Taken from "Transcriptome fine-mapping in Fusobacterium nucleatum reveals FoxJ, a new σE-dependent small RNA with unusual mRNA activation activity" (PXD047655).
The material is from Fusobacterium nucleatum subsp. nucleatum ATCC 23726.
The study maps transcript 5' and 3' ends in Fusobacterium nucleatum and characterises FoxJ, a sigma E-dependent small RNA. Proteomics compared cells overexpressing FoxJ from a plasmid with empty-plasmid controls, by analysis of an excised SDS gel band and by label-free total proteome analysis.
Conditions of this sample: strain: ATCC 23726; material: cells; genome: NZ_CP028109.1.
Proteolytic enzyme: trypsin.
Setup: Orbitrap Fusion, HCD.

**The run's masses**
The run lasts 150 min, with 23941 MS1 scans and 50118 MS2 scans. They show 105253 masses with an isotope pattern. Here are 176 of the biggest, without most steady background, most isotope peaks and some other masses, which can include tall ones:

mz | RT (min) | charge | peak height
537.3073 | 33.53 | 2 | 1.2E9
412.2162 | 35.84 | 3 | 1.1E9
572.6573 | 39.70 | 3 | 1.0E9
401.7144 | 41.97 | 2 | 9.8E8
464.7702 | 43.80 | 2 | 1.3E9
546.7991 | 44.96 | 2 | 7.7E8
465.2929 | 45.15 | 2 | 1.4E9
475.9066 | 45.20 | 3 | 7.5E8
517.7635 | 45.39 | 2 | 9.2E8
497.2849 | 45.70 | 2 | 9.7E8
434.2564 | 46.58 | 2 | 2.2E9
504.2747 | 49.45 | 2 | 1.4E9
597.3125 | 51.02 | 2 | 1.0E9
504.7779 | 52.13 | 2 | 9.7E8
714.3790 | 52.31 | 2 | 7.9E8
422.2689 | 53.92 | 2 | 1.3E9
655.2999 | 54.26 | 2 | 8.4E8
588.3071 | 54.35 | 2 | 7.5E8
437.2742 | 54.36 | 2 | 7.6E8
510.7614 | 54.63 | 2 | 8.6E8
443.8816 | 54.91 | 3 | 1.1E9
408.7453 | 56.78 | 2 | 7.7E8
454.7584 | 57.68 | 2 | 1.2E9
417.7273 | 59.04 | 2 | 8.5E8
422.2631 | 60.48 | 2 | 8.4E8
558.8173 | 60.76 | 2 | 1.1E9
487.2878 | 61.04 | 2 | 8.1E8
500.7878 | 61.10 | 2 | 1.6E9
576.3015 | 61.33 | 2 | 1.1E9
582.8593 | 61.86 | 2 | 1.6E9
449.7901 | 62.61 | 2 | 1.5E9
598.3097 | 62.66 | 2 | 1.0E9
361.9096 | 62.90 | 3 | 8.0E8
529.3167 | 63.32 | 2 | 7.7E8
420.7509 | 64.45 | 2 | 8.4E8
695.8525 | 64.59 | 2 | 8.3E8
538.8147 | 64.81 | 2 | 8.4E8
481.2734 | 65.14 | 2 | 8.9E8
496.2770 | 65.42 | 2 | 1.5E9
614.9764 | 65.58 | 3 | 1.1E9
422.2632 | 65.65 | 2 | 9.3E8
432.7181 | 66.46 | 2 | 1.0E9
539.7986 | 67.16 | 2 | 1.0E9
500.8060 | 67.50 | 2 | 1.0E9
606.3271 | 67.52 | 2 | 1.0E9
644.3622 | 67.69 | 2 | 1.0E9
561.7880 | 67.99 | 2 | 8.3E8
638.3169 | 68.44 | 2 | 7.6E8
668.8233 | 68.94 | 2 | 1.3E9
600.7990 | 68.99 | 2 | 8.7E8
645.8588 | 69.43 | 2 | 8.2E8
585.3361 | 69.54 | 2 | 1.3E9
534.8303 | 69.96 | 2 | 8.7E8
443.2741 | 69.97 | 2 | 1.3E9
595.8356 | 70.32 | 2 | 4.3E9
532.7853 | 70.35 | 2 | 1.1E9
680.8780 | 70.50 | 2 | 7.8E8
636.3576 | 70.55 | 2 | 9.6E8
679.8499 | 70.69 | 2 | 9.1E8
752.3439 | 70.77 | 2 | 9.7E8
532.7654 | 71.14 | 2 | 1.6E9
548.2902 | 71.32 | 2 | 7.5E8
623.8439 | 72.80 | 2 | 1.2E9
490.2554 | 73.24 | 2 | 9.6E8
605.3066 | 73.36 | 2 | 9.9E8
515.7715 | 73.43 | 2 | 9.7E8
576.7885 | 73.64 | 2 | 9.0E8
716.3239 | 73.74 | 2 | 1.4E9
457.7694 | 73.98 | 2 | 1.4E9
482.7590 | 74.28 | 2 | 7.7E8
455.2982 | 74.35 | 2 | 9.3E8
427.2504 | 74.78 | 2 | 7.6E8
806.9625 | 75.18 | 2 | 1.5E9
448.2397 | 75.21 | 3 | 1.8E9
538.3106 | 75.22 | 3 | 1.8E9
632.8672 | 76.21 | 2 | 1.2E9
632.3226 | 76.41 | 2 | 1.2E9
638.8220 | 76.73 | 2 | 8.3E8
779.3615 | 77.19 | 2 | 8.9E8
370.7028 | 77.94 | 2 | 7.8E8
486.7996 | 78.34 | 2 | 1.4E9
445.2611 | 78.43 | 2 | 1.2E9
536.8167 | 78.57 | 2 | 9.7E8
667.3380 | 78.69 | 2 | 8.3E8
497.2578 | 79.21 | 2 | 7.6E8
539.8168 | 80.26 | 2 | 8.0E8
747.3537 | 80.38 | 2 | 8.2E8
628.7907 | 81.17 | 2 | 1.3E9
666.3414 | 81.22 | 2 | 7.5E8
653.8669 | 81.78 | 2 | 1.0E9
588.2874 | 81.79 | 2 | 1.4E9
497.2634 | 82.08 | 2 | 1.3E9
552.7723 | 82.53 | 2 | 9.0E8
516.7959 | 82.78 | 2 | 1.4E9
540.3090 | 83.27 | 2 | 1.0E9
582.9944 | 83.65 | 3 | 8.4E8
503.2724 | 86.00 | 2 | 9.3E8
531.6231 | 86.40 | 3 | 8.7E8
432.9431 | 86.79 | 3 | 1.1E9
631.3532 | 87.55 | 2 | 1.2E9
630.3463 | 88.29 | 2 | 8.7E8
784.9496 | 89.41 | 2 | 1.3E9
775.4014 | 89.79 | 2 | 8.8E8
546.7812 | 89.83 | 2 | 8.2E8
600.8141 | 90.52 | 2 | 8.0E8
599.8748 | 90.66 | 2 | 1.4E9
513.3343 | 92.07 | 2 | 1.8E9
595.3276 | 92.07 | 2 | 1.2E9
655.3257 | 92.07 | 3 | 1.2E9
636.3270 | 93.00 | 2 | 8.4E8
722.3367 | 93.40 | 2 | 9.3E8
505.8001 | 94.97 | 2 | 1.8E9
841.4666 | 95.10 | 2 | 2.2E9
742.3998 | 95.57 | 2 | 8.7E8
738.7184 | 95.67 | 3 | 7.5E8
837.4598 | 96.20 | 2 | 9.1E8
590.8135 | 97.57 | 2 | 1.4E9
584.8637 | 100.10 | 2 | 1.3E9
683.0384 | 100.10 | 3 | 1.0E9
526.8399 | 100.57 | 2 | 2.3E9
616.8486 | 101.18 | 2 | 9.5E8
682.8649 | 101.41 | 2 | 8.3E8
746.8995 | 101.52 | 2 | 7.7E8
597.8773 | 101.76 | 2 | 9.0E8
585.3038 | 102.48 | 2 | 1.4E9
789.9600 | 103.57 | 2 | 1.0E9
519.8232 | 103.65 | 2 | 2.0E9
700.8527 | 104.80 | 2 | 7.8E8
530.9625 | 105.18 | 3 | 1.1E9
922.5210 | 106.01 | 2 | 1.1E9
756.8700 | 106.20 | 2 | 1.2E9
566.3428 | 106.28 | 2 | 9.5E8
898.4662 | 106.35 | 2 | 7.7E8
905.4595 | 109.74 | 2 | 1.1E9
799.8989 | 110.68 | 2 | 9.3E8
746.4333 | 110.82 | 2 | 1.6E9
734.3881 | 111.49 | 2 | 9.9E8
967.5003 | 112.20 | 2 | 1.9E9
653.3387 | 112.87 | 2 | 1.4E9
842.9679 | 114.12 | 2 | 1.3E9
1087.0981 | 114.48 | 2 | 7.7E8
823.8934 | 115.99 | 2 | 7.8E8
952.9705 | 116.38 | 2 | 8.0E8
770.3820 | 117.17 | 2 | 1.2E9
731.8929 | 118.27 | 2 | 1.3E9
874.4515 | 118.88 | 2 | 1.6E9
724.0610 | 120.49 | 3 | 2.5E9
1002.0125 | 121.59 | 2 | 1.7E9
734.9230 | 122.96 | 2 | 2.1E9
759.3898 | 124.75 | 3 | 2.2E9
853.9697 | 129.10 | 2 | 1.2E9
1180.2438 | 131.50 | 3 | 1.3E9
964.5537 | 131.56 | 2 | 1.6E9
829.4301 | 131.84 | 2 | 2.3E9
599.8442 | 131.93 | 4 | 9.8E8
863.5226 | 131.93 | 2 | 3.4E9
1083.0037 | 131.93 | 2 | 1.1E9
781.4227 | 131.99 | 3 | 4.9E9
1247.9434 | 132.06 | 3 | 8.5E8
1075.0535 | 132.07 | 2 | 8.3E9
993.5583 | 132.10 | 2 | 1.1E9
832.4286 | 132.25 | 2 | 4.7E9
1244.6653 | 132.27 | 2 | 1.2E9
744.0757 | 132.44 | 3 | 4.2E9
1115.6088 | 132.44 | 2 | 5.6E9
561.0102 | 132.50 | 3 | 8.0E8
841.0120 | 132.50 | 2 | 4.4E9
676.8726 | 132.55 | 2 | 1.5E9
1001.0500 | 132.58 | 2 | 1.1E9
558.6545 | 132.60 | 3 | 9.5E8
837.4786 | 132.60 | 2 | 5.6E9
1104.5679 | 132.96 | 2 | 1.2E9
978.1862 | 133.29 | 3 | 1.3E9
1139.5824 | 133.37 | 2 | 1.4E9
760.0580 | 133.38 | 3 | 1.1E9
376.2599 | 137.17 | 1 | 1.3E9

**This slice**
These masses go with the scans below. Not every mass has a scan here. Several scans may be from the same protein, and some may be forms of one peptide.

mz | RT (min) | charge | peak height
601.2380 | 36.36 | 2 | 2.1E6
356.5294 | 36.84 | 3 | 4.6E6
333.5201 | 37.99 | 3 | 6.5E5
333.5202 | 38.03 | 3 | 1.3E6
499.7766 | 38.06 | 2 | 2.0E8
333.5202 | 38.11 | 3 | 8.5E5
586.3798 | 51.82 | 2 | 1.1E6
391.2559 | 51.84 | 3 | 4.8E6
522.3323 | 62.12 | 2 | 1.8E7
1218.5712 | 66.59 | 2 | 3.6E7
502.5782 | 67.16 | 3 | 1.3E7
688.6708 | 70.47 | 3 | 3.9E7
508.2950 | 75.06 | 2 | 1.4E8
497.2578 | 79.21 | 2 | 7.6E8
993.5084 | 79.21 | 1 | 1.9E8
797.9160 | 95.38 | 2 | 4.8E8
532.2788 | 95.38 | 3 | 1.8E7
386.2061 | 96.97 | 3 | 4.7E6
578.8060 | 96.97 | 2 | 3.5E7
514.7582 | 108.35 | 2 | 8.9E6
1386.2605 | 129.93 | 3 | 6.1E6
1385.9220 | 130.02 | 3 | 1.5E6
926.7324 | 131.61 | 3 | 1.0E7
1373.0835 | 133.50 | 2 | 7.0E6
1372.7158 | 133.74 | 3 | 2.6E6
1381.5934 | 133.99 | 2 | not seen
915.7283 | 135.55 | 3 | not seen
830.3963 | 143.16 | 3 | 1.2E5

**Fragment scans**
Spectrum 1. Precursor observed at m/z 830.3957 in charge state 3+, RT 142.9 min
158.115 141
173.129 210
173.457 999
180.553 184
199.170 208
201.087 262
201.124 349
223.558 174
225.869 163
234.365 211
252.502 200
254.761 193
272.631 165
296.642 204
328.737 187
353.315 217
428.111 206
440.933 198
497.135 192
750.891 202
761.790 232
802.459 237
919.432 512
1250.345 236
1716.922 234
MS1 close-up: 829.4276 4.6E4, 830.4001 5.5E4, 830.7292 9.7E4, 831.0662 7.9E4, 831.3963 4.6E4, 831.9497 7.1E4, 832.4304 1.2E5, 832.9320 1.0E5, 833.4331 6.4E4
Explained peaks: none made
Peptide: not identified

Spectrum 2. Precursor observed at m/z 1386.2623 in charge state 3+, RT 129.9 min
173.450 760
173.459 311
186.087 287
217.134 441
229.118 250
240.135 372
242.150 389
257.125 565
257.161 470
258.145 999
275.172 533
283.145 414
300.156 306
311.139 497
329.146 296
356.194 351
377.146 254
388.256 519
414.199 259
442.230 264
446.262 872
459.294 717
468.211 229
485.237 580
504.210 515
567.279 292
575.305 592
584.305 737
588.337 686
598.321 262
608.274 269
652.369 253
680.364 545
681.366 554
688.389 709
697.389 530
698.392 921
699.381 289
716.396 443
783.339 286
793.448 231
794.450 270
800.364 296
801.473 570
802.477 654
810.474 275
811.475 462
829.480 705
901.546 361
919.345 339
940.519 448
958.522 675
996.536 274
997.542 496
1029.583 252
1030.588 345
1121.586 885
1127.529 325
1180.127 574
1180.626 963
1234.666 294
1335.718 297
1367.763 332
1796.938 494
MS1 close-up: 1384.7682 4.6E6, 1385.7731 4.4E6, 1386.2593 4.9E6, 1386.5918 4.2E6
Explained peaks:
275.172,y2
388.256,y3
459.294,y4
588.337,y5
716.396,y6
829.480,y7
958.522,y8
1121.586,y9
1234.666,y10
1335.718,y11
1127.529,y20++
311.139,b2
800.364,b6
257.161,y2-H2O
258.145,y2-NH3
811.475,y7-H2O
940.519,y8-H2O
783.339,b6-NH3
283.145,a2
329.146,internal-QEA
377.146,internal-DNF
442.230,internal-LQEA
504.210,internal-PFGSD
Peptide: YFLDNFYYDC[Carbamidomethyl]GDEEAPFGSDEGNDTLYELQEAIQK with an M+1 precursor, probability 0.90
From: WGR domain protein (HMPREF0397_0195, D5RAG0)

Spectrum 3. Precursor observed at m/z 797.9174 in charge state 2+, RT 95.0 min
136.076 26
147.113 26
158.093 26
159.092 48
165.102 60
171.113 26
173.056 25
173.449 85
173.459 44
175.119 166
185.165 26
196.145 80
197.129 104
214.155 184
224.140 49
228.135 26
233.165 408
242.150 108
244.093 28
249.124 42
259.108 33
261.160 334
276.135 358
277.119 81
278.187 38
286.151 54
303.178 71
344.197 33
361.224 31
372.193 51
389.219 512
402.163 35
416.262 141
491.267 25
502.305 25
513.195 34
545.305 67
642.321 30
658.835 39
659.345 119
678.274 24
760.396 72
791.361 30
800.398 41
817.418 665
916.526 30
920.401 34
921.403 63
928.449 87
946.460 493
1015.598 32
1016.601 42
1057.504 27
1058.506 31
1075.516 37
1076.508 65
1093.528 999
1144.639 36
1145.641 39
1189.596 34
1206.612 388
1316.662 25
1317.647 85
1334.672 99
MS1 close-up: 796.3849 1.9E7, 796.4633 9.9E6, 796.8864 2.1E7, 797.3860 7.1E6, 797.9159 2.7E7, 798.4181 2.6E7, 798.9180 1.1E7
Explained peaks:
175.119,y1
303.178,y2
416.262,y3
545.305,y4
659.345,y5
760.396,y6
817.418,y7
946.460,y8
1093.528,y9
1206.612,y10
1334.672,y11
261.160,b2
389.219,b3
502.305,b4
158.093,y1-NH3
286.151,y2-NH3
642.321,y5-NH3
800.398,y7-NH3
928.449,y8-H2O
1075.516,y9-H2O
1076.508,y9-NH3
1189.596,y10-NH3
1316.662,y11-H2O
1317.647,y11-NH3
658.835,y11-H2O++
372.193,b3-NH3
233.165,a2
361.224,a3
214.155,internal-QI-CO
242.150,internal-QI
244.093,internal-NE
249.124,internal-FE-CO
259.108,internal-FE-H2O
276.135,internal-FQ
277.119,internal-FE
402.163,internal-EGTN
Peptide: IFQIFEGTNEIQR, probability 0.99
From: Acyl-CoA dehydrogenase, C-terminal domain protein (acdA, D5REL3)

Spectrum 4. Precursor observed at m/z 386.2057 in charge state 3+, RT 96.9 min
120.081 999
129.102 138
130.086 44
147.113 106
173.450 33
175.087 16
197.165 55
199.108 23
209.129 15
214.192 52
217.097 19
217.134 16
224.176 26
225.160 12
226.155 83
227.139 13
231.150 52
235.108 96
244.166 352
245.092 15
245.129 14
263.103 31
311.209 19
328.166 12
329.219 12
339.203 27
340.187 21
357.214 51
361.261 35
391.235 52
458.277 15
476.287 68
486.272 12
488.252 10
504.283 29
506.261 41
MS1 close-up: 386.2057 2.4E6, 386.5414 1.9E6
Explained peaks:
147.113,y1
244.166,y2
391.235,y3
506.261,y4
357.214,b3
504.283,b4
129.102,y1-H2O
130.086,y1-NH3
226.155,y2-H2O
227.139,y2-NH3
488.252,y4-H2O
224.176,b2-H2O
225.160,b2-NH3
339.203,b3-H2O
340.187,b3-NH3
486.272,b4-H2O
214.192,a2
329.219,a3
476.287,a4
217.134,internal-FP-CO
235.108,internal-DF-CO
245.129,internal-FP
263.103,internal-DF
120.081,immonium F
Peptide: KIDFFDFPK, probability 0.99
From: WGR domain protein (HMPREF0397_0195, D5RAG0)

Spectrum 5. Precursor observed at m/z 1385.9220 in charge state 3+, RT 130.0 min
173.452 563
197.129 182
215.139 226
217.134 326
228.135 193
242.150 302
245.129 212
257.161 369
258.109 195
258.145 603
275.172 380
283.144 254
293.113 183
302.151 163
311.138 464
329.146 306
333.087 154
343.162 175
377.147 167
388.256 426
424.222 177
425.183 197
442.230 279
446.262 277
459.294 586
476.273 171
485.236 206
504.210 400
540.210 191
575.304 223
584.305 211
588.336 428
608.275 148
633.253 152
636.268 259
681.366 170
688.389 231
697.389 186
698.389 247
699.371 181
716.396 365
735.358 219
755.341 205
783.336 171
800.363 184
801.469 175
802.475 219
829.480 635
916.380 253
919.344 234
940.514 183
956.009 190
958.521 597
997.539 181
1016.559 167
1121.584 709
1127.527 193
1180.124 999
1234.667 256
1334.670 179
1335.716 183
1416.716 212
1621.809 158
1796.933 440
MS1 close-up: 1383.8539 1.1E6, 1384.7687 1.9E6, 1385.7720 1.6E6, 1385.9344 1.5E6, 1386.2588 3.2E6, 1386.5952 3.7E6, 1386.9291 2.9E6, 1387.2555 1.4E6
Explained peaks:
275.172,y2
388.256,y3
459.294,y4
588.336,y5
716.396,y6
829.480,y7
958.521,y8
1121.584,y9
1234.667,y10
1335.716,y11
1621.809,y14
1127.527,y20++
311.138,b2
424.222,b3
800.363,b6
257.161,y2-H2O
258.145,y2-NH3
698.389,y6-H2O
699.371,y6-NH3
940.514,y8-H2O
636.268,b5-NH3
783.336,b6-NH3
283.144,a2
197.129,internal-TL-H2O
215.139,internal-TL
217.134,internal-PF-CO
242.150,internal-LQ
245.129,internal-PF
258.109,internal-QE
293.113,internal-YE
302.151,internal-PFG
329.146,internal-QEA
333.087,internal-DC[Carbamidomethyl]G
343.162,internal-LDN
377.147,internal-DNF
425.183,internal-NFY
442.230,internal-LQEA
504.210,internal-PFGSD
540.210,internal-DNFY
633.253,internal-PFGSDE
Peptide: YFLDNFYYDC[Carbamidomethyl]GDEEAPFGSDEGNDTLYELQEAIQK, probability 0.90
From: WGR domain protein (HMPREF0397_0195, D5RAG0)

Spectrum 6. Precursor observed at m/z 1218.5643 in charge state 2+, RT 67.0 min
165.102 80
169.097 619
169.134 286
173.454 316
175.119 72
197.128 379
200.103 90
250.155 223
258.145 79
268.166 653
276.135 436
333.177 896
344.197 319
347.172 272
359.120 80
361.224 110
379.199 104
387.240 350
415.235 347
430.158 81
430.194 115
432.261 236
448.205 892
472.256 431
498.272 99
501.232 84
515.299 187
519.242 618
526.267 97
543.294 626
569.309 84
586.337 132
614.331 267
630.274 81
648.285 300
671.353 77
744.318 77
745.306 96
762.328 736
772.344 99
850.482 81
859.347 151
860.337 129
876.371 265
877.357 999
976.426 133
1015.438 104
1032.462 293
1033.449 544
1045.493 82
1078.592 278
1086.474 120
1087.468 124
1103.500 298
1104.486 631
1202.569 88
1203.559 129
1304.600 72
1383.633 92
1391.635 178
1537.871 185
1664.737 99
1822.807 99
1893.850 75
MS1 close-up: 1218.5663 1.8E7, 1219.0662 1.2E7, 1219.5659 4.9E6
Explained peaks: none made
Peptide: not identified

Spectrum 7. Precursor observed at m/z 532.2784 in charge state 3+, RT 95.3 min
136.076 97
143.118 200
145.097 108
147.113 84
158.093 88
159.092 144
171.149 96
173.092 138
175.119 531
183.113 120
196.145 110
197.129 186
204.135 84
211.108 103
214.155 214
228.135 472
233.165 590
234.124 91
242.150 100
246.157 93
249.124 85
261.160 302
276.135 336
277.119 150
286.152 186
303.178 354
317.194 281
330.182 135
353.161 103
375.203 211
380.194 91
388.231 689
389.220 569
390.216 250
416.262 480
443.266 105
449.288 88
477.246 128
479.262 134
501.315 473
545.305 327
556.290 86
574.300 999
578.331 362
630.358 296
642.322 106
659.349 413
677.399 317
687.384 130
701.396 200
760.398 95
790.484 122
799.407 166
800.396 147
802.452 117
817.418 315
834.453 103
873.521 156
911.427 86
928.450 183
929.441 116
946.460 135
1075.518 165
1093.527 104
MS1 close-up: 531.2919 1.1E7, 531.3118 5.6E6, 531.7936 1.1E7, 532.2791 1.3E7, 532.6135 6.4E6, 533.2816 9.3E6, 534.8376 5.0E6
The same neutral mass as scan 3, in a different charge state and at about the same time. The peaks in common include that scan's y2, y3, y4, y5, y6, y7, y8 and y9.
Explained peaks:
175.119,y1
303.178,y2
416.262,y3
545.305,y4
659.349,y5
330.182,y5++
760.398,y6
817.418,y7
946.460,y8
1093.527,y9
261.160,b2
389.220,b3
158.093,y1-NH3
286.152,y2-NH3
642.322,y5-NH3
799.407,y7-H2O
800.396,y7-NH3
928.450,y8-H2O
929.441,y8-NH3
1075.518,y9-H2O
233.165,a2
Peptide: IFQIFEGTNEIQR, probability 0.99
From: Acyl-CoA dehydrogenase, C-terminal domain protein (acdA, D5REL3)

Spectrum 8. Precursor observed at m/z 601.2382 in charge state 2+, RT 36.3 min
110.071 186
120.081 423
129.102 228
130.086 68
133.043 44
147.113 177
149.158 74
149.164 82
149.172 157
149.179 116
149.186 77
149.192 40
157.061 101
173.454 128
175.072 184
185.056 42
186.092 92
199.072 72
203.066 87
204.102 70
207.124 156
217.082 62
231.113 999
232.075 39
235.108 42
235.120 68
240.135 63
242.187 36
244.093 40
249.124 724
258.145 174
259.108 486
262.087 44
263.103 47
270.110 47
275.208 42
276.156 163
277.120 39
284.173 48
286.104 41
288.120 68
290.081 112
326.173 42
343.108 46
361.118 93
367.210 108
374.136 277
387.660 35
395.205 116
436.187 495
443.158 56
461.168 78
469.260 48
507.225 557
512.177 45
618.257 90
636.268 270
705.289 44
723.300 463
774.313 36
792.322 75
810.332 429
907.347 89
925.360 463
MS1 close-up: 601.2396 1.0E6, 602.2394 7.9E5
Explained peaks:
147.113,y1
276.156,y2
436.187,y3
507.225,y4
636.268,y5
723.300,y6
810.332,y7
925.360,y8
277.120,b2
129.102,y1-H2O
130.086,y1-NH3
258.145,y2-H2O
618.257,y5-H2O
705.289,y6-H2O
792.322,y7-H2O
907.347,y8-H2O
259.108,b2-H2O
374.136,b3-H2O
461.168,b4-H2O
249.124,a2
157.061,internal-SS-H2O
175.072,internal-SS
185.056,internal-DS-H2O
199.072,internal-SE-H2O
203.066,internal-DS
217.082,internal-SE
232.075,internal-AC[Carbamidomethyl]
235.108,internal-FD-CO
262.087,internal-C[Carbamidomethyl]E-CO
263.103,internal-FD
270.110,internal-SEA-H2O
288.120,internal-SEA
290.081,internal-C[Carbamidomethyl]E
343.108,internal-EAC[Carbamidomethyl]-H2O
361.118,internal-EAC[Carbamidomethyl]
120.081,immonium F
133.043,immonium C(cam)
Peptide: EFDSSEAC[Carbamidomethyl]EK, probability 0.99
From: WGR domain protein (HMPREF0397_0195, D5RAG0)

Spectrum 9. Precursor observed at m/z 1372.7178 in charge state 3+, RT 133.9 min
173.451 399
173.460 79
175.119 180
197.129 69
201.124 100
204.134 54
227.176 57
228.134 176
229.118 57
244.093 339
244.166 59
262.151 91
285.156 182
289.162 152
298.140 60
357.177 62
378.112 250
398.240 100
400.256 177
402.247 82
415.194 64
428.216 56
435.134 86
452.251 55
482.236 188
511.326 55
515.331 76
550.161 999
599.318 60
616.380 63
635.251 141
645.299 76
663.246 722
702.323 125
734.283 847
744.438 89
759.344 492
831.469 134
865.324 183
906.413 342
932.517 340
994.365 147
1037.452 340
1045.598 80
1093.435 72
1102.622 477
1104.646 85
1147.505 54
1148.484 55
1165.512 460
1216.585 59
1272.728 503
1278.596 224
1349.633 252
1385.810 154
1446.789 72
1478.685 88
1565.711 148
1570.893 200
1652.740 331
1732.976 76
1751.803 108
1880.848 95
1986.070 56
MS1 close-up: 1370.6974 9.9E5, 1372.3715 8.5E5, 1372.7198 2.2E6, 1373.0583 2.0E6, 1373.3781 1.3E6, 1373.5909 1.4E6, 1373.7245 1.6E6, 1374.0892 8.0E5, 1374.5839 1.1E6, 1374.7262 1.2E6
Explained peaks: none made
Peptide: no peptide assigned

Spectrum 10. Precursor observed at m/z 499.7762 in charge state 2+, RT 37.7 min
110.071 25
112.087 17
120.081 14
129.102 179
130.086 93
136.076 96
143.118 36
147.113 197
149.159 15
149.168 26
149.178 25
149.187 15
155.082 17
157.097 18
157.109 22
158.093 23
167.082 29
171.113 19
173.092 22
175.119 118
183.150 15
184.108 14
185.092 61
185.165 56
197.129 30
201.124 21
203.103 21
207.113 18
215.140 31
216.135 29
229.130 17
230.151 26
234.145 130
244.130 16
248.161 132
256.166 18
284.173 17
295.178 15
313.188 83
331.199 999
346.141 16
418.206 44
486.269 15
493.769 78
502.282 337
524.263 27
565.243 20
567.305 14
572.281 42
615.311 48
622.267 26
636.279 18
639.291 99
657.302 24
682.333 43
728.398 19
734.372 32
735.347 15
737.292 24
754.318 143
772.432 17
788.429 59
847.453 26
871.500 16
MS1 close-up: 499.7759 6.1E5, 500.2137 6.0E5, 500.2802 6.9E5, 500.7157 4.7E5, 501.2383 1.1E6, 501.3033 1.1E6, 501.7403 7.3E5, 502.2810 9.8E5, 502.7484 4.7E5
Explained peaks:
147.113,y1
248.161,y2
129.102,y1-H2O
130.086,y1-NH3
230.151,y2-H2O
734.372,b7-NH3
418.206,b8-NH3++
110.071,immonium H
Peptide: QMVAHALTK, probability 0.90
From: Acyl-CoA dehydrogenase, C-terminal domain protein (acdA, D5REL3)

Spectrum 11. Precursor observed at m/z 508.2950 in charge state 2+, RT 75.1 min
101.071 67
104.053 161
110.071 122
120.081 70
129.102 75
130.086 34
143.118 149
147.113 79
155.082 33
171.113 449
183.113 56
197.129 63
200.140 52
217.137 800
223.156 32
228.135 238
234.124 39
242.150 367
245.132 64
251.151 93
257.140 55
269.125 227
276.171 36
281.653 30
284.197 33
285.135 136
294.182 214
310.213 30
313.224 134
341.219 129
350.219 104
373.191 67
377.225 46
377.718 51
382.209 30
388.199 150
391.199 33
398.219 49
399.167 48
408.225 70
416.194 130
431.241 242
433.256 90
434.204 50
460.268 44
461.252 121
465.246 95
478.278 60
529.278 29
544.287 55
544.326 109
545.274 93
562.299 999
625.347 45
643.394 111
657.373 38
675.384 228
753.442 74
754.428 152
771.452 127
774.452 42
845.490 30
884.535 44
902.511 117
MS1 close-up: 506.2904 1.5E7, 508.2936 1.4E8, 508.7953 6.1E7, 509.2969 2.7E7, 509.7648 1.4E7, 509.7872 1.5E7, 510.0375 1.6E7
Explained peaks:
147.113,y1
294.182,y2
431.241,y3
544.326,y4
643.394,y5
771.452,y6
884.535,y7
245.132,b2
373.191,b3
129.102,y1-H2O
130.086,y1-NH3
276.171,y2-H2O
754.428,y6-NH3
377.718,y6-NH3++
217.137,a2
350.219,internal-VLH
398.219,internal-LHF
478.278,internal-QVLH
101.071,immonium Q
104.053,immonium M
110.071,immonium H
120.081,immonium F
Peptide: MIQVLHFK, probability 0.90
From: WGR domain protein (HMPREF0397_0195, D5RAG0)
Probable co-eluting peptide: IGAVLPGNFK [z=2] - b2 171.113, b3 242.150, b4 341.219, y3 408.225, y4 465.246, y5 562.299, y6 675.384, y7 774.452, y8 845.490, y9 902.511

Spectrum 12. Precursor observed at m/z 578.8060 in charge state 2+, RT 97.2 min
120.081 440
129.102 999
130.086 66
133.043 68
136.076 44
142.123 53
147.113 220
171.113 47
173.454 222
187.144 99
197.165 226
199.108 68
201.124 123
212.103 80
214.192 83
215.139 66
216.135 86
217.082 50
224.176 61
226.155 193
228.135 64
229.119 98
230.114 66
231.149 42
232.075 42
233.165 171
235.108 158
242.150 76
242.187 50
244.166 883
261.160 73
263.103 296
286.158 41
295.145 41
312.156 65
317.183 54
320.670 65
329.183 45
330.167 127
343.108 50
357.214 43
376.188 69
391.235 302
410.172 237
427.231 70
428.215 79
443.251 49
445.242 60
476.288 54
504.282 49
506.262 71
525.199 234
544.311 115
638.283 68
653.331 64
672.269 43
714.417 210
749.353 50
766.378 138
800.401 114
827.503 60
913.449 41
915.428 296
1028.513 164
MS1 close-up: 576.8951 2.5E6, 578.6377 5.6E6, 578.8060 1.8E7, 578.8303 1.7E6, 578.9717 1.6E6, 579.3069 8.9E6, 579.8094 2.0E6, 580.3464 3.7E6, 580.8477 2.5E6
Same neutral mass as scan 4, at another charge and at about the same time. Shared peaks include scan 4's b3, b4, y1, y2, y3 and y4.
Explained peaks:
147.113,y1
244.166,y2
391.235,y3
506.262,y4
653.331,y5
800.401,y6
915.428,y7
1028.513,y8
242.187,b2
357.214,b3
504.282,b4
766.378,b6
913.449,b7
129.102,y1-H2O
130.086,y1-NH3
226.155,y2-H2O
224.176,b2-H2O
749.353,b6-NH3
214.192,a2
476.288,a4
376.188,internal-IDF
410.172,internal-DFF
525.199,internal-DFFD
120.081,immonium F
Peptide: KIDFFDFPK, probability 0.99
From: WGR domain protein (HMPREF0397_0195, D5RAG0)

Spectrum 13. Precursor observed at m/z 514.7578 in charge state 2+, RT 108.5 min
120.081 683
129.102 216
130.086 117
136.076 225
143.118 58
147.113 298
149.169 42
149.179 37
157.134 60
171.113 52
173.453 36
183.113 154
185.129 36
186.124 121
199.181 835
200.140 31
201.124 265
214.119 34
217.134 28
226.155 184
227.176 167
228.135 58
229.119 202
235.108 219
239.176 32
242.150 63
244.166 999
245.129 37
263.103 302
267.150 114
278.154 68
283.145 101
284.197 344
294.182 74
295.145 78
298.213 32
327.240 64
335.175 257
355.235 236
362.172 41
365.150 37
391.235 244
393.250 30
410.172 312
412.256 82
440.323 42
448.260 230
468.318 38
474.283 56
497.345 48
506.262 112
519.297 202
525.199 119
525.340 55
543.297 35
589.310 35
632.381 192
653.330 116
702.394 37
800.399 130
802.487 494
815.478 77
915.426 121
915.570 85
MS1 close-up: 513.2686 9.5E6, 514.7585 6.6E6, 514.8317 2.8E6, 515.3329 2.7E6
Against scan 4, this peptide measures about 128.09 Da lighter. Shared peaks include that scan's y1, y2, y3 and y4. Shifted by that mass: that scan's b3 to 229.119 (b2 here).
Explained peaks:
147.113,y1
244.166,y2
391.235,y3
506.262,y4
653.330,y5
800.399,y6
915.426,y7
229.119,b2
129.102,y1-H2O
130.086,y1-NH3
226.155,y2-H2O
201.124,a2
410.172,internal-DFF
525.199,internal-DFFD
120.081,immonium F
Peptide: IDFFDFPK, probability 0.99
From: WGR domain protein (HMPREF0397_0195, D5RAG0)
Probable co-eluting peptide: IIGILALGMK [z=2] - b2 227.176, y2 278.154, b3 284.197, y3 335.175, y4 448.260, y5 519.297, y6 632.381, y8 802.487, y9 915.570

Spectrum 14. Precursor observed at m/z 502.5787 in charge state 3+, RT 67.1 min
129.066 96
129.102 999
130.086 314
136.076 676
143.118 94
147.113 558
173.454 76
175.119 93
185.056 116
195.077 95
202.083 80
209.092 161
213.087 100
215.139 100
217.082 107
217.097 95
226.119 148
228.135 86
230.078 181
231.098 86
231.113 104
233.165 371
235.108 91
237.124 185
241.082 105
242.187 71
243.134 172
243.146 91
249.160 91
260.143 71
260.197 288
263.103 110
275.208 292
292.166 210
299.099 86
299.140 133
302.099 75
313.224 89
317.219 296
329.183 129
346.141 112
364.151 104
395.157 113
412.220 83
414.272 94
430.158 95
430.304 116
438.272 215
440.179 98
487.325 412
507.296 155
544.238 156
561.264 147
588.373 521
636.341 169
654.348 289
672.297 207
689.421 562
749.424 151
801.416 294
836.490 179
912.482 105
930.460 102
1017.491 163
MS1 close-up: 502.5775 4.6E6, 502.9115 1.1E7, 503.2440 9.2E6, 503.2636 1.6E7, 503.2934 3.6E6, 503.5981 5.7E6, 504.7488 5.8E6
Explained peaks:
147.113,y1
275.208,y2
507.296,y4
636.341,y5
749.424,y6
912.482,y7
129.102,y1-H2O
130.086,y1-NH3
241.082,b2-H2O
231.098,a2
136.076,immonium Y
Peptide: EEATYYIETMKK, probability 0.99
From: WGR domain protein (HMPREF0397_0195, D5RAG0)

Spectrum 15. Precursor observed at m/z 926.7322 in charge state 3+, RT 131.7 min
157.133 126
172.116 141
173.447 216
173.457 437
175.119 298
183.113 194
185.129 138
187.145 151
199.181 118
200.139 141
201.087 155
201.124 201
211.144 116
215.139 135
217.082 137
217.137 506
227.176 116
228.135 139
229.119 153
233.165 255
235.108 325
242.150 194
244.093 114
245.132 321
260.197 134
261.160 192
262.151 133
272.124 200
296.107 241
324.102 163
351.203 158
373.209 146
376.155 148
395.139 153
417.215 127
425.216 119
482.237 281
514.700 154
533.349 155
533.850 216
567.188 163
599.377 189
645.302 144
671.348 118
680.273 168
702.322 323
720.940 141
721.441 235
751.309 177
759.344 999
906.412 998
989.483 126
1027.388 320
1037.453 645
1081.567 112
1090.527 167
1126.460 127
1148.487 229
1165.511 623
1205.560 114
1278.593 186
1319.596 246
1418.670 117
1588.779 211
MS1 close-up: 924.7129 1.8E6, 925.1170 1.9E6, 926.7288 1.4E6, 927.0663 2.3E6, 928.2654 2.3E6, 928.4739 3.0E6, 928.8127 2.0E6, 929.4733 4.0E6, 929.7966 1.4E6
Explained peaks:
175.119,y1
262.151,y2
425.216,y3
482.237,y4
645.302,y5
702.322,y6
759.344,y7
906.412,y8
1037.453,y9
1165.511,y10
1278.593,y11
324.102,b2
395.139,b3
567.188,b5
680.273,b6
751.309,b7
1027.388,b9
1126.460,b10
1148.487,y10-NH3
296.107,a2
157.133,internal-IA-CO
185.129,internal-IA
201.087,internal-EA
201.124,internal-DI-CO
217.082,internal-SE
229.119,internal-DI
235.108,internal-YA
242.150,internal-IQ
244.093,internal-AGD
376.155,internal-M[Oxidation]EV
Peptide: C[Carbamidomethyl]YAGDIAM[Oxidation]EVSSEAIQMFGGYGYSR, probability 0.99
From: Acyl-CoA dehydrogenase, C-terminal domain protein (acdA, D5REL3)

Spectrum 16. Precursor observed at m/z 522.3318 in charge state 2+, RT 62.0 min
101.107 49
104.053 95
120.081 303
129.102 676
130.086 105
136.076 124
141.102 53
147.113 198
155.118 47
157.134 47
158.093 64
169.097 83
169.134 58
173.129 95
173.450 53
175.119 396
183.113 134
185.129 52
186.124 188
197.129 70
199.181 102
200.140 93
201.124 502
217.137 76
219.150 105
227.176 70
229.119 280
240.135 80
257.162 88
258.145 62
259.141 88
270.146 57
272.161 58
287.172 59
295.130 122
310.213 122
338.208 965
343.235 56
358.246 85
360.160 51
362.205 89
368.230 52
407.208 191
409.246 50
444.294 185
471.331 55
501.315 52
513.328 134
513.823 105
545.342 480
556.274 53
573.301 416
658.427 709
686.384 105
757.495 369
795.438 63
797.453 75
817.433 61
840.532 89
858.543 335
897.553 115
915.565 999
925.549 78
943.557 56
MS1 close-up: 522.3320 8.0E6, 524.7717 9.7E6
Explained peaks:
175.119,y1
444.294,y4
545.342,y5
658.427,y6
757.495,y7
858.543,y8
915.565,y9
186.124,b2
287.172,b3
158.093,y1-NH3
257.162,y2-NH3
840.532,y8-H2O
897.553,y9-H2O
169.097,b2-NH3
270.146,b3-NH3
368.230,b4-H2O
101.107,a1
513.328,prec-H2O++
513.823,prec-NH3++
173.129,internal-TV-CO
183.113,internal-TV-H2O
201.124,internal-TV
240.135,internal-GTV-H2O
258.145,internal-GTV
272.161,internal-LTG
Peptide: KGTVLTGLVR, probability 0.99
From: Acetyltransferase, GNAT family (HMPREF0397_1739, D5REV4)

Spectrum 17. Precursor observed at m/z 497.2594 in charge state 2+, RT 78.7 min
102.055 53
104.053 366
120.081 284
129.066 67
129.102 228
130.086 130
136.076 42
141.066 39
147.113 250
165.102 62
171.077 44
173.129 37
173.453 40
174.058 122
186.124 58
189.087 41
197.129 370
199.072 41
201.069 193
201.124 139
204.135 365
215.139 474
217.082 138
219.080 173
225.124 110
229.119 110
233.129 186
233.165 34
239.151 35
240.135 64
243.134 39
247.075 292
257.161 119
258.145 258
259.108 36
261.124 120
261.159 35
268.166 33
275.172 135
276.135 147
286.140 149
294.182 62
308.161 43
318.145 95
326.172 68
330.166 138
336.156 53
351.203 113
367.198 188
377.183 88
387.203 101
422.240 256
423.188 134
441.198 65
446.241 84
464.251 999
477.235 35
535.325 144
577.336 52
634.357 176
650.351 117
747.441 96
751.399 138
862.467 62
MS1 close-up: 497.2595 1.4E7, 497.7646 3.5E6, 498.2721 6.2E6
Explained peaks:
147.113,y1
204.135,y2
367.198,y3
464.251,y4
577.336,y5
634.357,y6
747.441,y7
862.467,y8
247.075,b2
129.102,y1-H2O
130.086,y1-NH3
186.124,y2-H2O
446.241,y4-H2O
219.080,a2
268.166,internal-GLP
286.140,internal-DLG
318.145,internal-PYG
104.053,immonium M
136.076,immonium Y
Peptide: MDLGLPYGK, probability 0.99
From: Acyl-CoA dehydrogenase, C-terminal domain protein (acdA, D5REL3)
Probable co-eluting peptide: ELTDIFQK [z=2] - b2 243.134, y2 275.172, y3 422.240, y4 535.325, y5 650.351, y6 751.399

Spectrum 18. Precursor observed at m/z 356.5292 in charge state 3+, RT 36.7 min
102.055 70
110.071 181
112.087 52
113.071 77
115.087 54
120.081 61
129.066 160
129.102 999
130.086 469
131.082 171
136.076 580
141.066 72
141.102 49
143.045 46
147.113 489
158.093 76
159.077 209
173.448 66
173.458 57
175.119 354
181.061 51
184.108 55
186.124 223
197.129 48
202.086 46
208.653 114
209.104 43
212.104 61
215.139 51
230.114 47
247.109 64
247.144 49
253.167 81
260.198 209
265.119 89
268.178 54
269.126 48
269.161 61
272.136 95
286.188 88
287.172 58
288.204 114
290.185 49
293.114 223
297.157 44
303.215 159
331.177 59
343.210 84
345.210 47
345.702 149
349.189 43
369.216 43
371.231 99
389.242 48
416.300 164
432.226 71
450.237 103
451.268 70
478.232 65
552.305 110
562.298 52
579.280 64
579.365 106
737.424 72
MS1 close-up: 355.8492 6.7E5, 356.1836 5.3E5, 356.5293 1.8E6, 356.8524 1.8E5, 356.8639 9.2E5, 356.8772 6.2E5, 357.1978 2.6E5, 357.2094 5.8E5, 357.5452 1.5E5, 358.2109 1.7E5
Explained peaks:
147.113,y1
260.198,y2
389.242,y3
552.305,y4
737.424,y6
369.216,y6++
159.077,b2
230.114,b3
129.102,y1-H2O
130.086,y1-NH3
371.231,y3-H2O
141.066,b2-H2O
212.104,b3-H2O
131.082,a2
269.161,internal-TGK-H2O
287.172,internal-TGK
349.189,internal-GKY
450.237,internal-TGKY
478.232,internal-GKYE
102.055,immonium E
136.076,immonium Y
Peptide: TGATGKYEIK, probability 0.99
From: WGR domain protein (HMPREF0397_0195, D5RAG0)

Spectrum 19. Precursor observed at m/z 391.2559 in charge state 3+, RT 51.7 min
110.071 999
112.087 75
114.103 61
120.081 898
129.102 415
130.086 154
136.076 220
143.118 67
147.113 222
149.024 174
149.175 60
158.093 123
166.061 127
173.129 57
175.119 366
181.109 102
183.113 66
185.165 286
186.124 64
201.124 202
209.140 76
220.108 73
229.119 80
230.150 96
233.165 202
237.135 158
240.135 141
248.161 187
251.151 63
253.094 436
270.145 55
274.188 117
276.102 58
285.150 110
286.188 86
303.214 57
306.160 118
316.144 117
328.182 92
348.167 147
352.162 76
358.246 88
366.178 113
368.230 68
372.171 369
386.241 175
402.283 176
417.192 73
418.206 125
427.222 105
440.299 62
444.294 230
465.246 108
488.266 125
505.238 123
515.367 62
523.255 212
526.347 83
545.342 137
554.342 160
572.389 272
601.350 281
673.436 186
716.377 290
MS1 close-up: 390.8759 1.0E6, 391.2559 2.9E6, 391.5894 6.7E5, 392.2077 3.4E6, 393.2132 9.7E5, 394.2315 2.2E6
Against scan 16, the neutral mass is about 128.10 Da heavier. The peaks in common include that scan's b2. Moved by the same mass: that scan's y1 to 303.214 (y2 here), y4 to 572.389 (y5 here), y5 to 673.436 (y6 here).
Explained peaks:
147.113,y1
303.214,y2
402.283,y3
515.367,y4
572.389,y5
673.436,y6
186.124,b2
386.241,b4
129.102,y1-H2O
130.086,y1-NH3
286.188,y2-NH3
270.145,b3-NH3
368.230,b4-H2O
358.246,a4
112.087,immonium R-NH3
Peptide: KGTVLTGLVRK, probability 0.90
From: Acetyltransferase, GNAT family (HMPREF0397_1739, D5REV4)

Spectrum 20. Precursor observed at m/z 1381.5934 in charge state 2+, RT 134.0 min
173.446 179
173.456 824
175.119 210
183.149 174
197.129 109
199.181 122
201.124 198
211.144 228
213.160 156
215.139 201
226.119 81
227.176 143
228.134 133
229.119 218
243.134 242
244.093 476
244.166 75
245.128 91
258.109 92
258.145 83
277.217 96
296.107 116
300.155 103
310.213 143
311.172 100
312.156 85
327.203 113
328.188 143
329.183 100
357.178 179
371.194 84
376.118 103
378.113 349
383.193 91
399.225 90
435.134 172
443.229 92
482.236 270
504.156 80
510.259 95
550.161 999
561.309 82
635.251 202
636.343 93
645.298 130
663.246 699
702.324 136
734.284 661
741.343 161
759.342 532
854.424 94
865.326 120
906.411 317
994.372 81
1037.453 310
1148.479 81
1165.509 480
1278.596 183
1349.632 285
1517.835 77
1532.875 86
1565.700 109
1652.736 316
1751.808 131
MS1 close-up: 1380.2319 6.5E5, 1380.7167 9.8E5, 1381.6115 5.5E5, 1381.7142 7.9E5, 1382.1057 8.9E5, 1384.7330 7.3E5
Compared with scan 15, this peptide measures about 16.00 Da lighter. The peaks in common include scan 15's y4, y5, y6, y7, y8, y9, y10 and y11.
Explained peaks:
175.119,y1
482.236,y4
645.298,y5
702.324,y6
759.342,y7
906.411,y8
1037.453,y9
1165.509,y10
1278.596,y11
1349.632,y12
1565.700,y14
1652.736,y15
1751.808,y16
245.128,y2-NH3
1148.479,y10-NH3
296.107,a2
244.093,internal-AGD
300.155,internal-DIA
357.178,internal-AGDI
Peptide: C[Carbamidomethyl]YAGDIAMEVSSEAIQMFGGYGYSR, probability 0.99
From: Acyl-CoA dehydrogenase, C-terminal domain protein (acdA, D5REL3)

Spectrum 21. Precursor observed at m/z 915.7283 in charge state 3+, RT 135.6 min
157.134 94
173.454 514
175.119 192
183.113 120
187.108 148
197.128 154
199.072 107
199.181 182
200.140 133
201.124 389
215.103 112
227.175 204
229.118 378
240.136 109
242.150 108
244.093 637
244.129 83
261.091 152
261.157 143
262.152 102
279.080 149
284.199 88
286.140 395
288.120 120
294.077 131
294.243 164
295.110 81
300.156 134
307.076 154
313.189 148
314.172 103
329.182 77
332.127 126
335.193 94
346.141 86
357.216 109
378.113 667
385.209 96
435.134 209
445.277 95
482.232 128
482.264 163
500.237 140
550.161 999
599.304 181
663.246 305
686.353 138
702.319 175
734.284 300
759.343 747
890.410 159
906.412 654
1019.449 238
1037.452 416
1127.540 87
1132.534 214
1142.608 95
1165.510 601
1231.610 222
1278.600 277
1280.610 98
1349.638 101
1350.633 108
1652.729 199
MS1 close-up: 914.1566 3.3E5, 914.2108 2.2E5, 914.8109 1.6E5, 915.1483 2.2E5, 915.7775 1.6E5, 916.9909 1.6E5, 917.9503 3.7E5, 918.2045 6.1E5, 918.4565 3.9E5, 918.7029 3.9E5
Relative to scan 20, this peptide measures about 17.01 Da lighter. The peaks in common include scan 20's y6, y7, y8, y9, y10, y11, y12 and y15.
Explained peaks:
175.119,y1
262.152,y2
482.232,y4
702.319,y6
759.343,y7
906.412,y8
1037.452,y9
1165.510,y10
1278.600,y11
1349.638,y12
1652.729,y15
307.076,b2
378.113,b3
435.134,b4
550.161,b5
663.246,b6
734.284,b7
1019.449,y9-H2O
279.080,a2
187.108,internal-VS
201.124,internal-DI-CO
229.118,internal-DI
242.150,internal-IQ
244.093,internal-AGD
261.091,internal-ME
286.140,internal-GDI
288.120,internal-SEA
300.156,internal-DIA
313.189,internal-AIQ
314.172,internal-EAI
332.127,internal-AME
1350.633,y12 iso1
Peptide: C[Pyro-carbamidomethyl]YAGDIAMEVSSEAIQMFGGYGYSR, probability 0.75
From: Acyl-CoA dehydrogenase, C-terminal domain protein (acdA, D5REL3), if the peptide is right

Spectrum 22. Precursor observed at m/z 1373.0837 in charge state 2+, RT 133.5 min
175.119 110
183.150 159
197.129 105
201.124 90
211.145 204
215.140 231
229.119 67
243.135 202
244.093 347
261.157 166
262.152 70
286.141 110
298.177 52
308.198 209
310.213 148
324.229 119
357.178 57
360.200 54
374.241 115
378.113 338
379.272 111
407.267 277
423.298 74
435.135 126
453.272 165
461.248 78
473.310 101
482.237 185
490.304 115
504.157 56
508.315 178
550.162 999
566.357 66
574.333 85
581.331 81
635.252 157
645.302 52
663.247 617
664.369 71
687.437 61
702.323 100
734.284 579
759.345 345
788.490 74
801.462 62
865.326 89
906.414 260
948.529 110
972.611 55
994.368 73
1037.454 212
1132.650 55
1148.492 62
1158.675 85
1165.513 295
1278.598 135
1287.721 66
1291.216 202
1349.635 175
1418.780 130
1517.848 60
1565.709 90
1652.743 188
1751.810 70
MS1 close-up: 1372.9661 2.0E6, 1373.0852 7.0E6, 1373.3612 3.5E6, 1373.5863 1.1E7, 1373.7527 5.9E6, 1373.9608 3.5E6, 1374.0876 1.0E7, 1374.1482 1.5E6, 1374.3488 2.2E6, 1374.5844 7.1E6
Relative to scan 20, the neutral mass is about 17.02 Da lighter. Shared peaks include scan 20's y8, y9, y10, y11, y12, y14, y15 and y16.
Explained peaks:
175.119,y1
262.152,y2
482.237,y4
645.302,y5
702.323,y6
759.345,y7
906.414,y8
1037.454,y9
1165.513,y10
1278.598,y11
1349.635,y12
1565.709,y14
1652.743,y15
1751.810,y16
378.113,b3
435.135,b4
550.162,b5
663.247,b6
734.284,b7
865.326,b8
994.368,b9
1148.492,y10-NH3
635.252,a6
201.124,internal-DI-CO
229.119,internal-DI
244.093,internal-AGD
286.141,internal-GDI
357.178,internal-AGDI
Peptide: C[Pyro-carbamidomethyl]YAGDIAMEVSSEAIQMFGGYGYSR, probability 0.70
From: Acyl-CoA dehydrogenase, C-terminal domain protein (acdA, D5REL3), if the peptide is right

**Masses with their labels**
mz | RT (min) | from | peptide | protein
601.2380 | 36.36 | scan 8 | EFDSSEAC[Carbamidomethyl]EK | WGR domain protein (D5RAG0)
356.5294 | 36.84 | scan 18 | TGATGKYEIK | WGR domain protein (D5RAG0)
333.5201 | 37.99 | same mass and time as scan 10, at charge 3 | QMVAHALTK | acdA
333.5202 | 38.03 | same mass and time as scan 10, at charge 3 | QMVAHALTK | acdA
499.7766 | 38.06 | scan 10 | QMVAHALTK | acdA
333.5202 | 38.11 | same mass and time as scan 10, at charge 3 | QMVAHALTK | acdA
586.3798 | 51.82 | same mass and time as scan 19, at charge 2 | KGTVLTGLVRK | Acetyltransferase, GNAT family (D5REV4)
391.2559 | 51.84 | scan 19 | KGTVLTGLVRK | Acetyltransferase, GNAT family (D5REV4)
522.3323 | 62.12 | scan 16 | KGTVLTGLVR | Acetyltransferase, GNAT family (D5REV4)
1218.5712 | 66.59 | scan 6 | unlabelled | -
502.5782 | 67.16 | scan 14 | EEATYYIETMKK | WGR domain protein (D5RAG0)
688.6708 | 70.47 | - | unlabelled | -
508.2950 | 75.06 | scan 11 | MIQVLHFK | WGR domain protein (D5RAG0)
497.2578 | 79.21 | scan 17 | MDLGLPYGK | acdA
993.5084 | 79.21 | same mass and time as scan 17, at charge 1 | MDLGLPYGK | acdA
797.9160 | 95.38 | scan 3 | IFQIFEGTNEIQR | acdA
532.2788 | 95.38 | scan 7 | IFQIFEGTNEIQR | acdA
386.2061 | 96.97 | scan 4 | KIDFFDFPK | WGR domain protein (D5RAG0)
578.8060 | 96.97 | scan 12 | KIDFFDFPK | WGR domain protein (D5RAG0)
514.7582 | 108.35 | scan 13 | IDFFDFPK | WGR domain protein (D5RAG0)
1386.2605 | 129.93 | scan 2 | YFLDNFYYDC[Carbamidomethyl]GDEEAPFGSDEGNDTLYELQEAIQK with an M+1 precursor | WGR domain protein (D5RAG0)
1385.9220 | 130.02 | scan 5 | YFLDNFYYDC[Carbamidomethyl]GDEEAPFGSDEGNDTLYELQEAIQK | WGR domain protein (D5RAG0)
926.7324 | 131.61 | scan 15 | C[Carbamidomethyl]YAGDIAM[Oxidation]EVSSEAIQMFGGYGYSR | acdA
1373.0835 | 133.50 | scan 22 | C[Pyro-carbamidomethyl]YAGDIAMEVSSEAIQMFGGYGYSR (uncertain) | acdA, if the peptide is right
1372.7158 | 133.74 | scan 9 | unlabelled | -
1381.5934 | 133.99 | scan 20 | C[Carbamidomethyl]YAGDIAMEVSSEAIQMFGGYGYSR | acdA
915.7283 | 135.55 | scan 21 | C[Pyro-carbamidomethyl]YAGDIAMEVSSEAIQMFGGYGYSR (uncertain) | acdA, if the peptide is right
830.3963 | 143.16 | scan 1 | unlabelled | -

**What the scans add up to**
- Scans 2, 4, 5, 8, 11, 12, 13, 14 and 18: 7 peptides of WGR domain protein (HMPREF0397_0195, D5RAG0). These scans cover residues 1-8, 32-51, 98-132, 135-143 and 232-243 of its 254 residues.
- Scans 3, 7, 10, 15, 17 and 20: 4 peptides of Acyl-CoA dehydrogenase, C-terminal domain protein (acdA, D5REL3). These scans cover residues 295-312, 319-343 and 356-368 of its 378 residues. Scans 21 and 22 may belong here too.
- Scans 16 and 19: 2 peptides of Acetyltransferase, GNAT family (HMPREF0397_1739, D5REV4). These scans cover residues 140-150 of its 178 residues.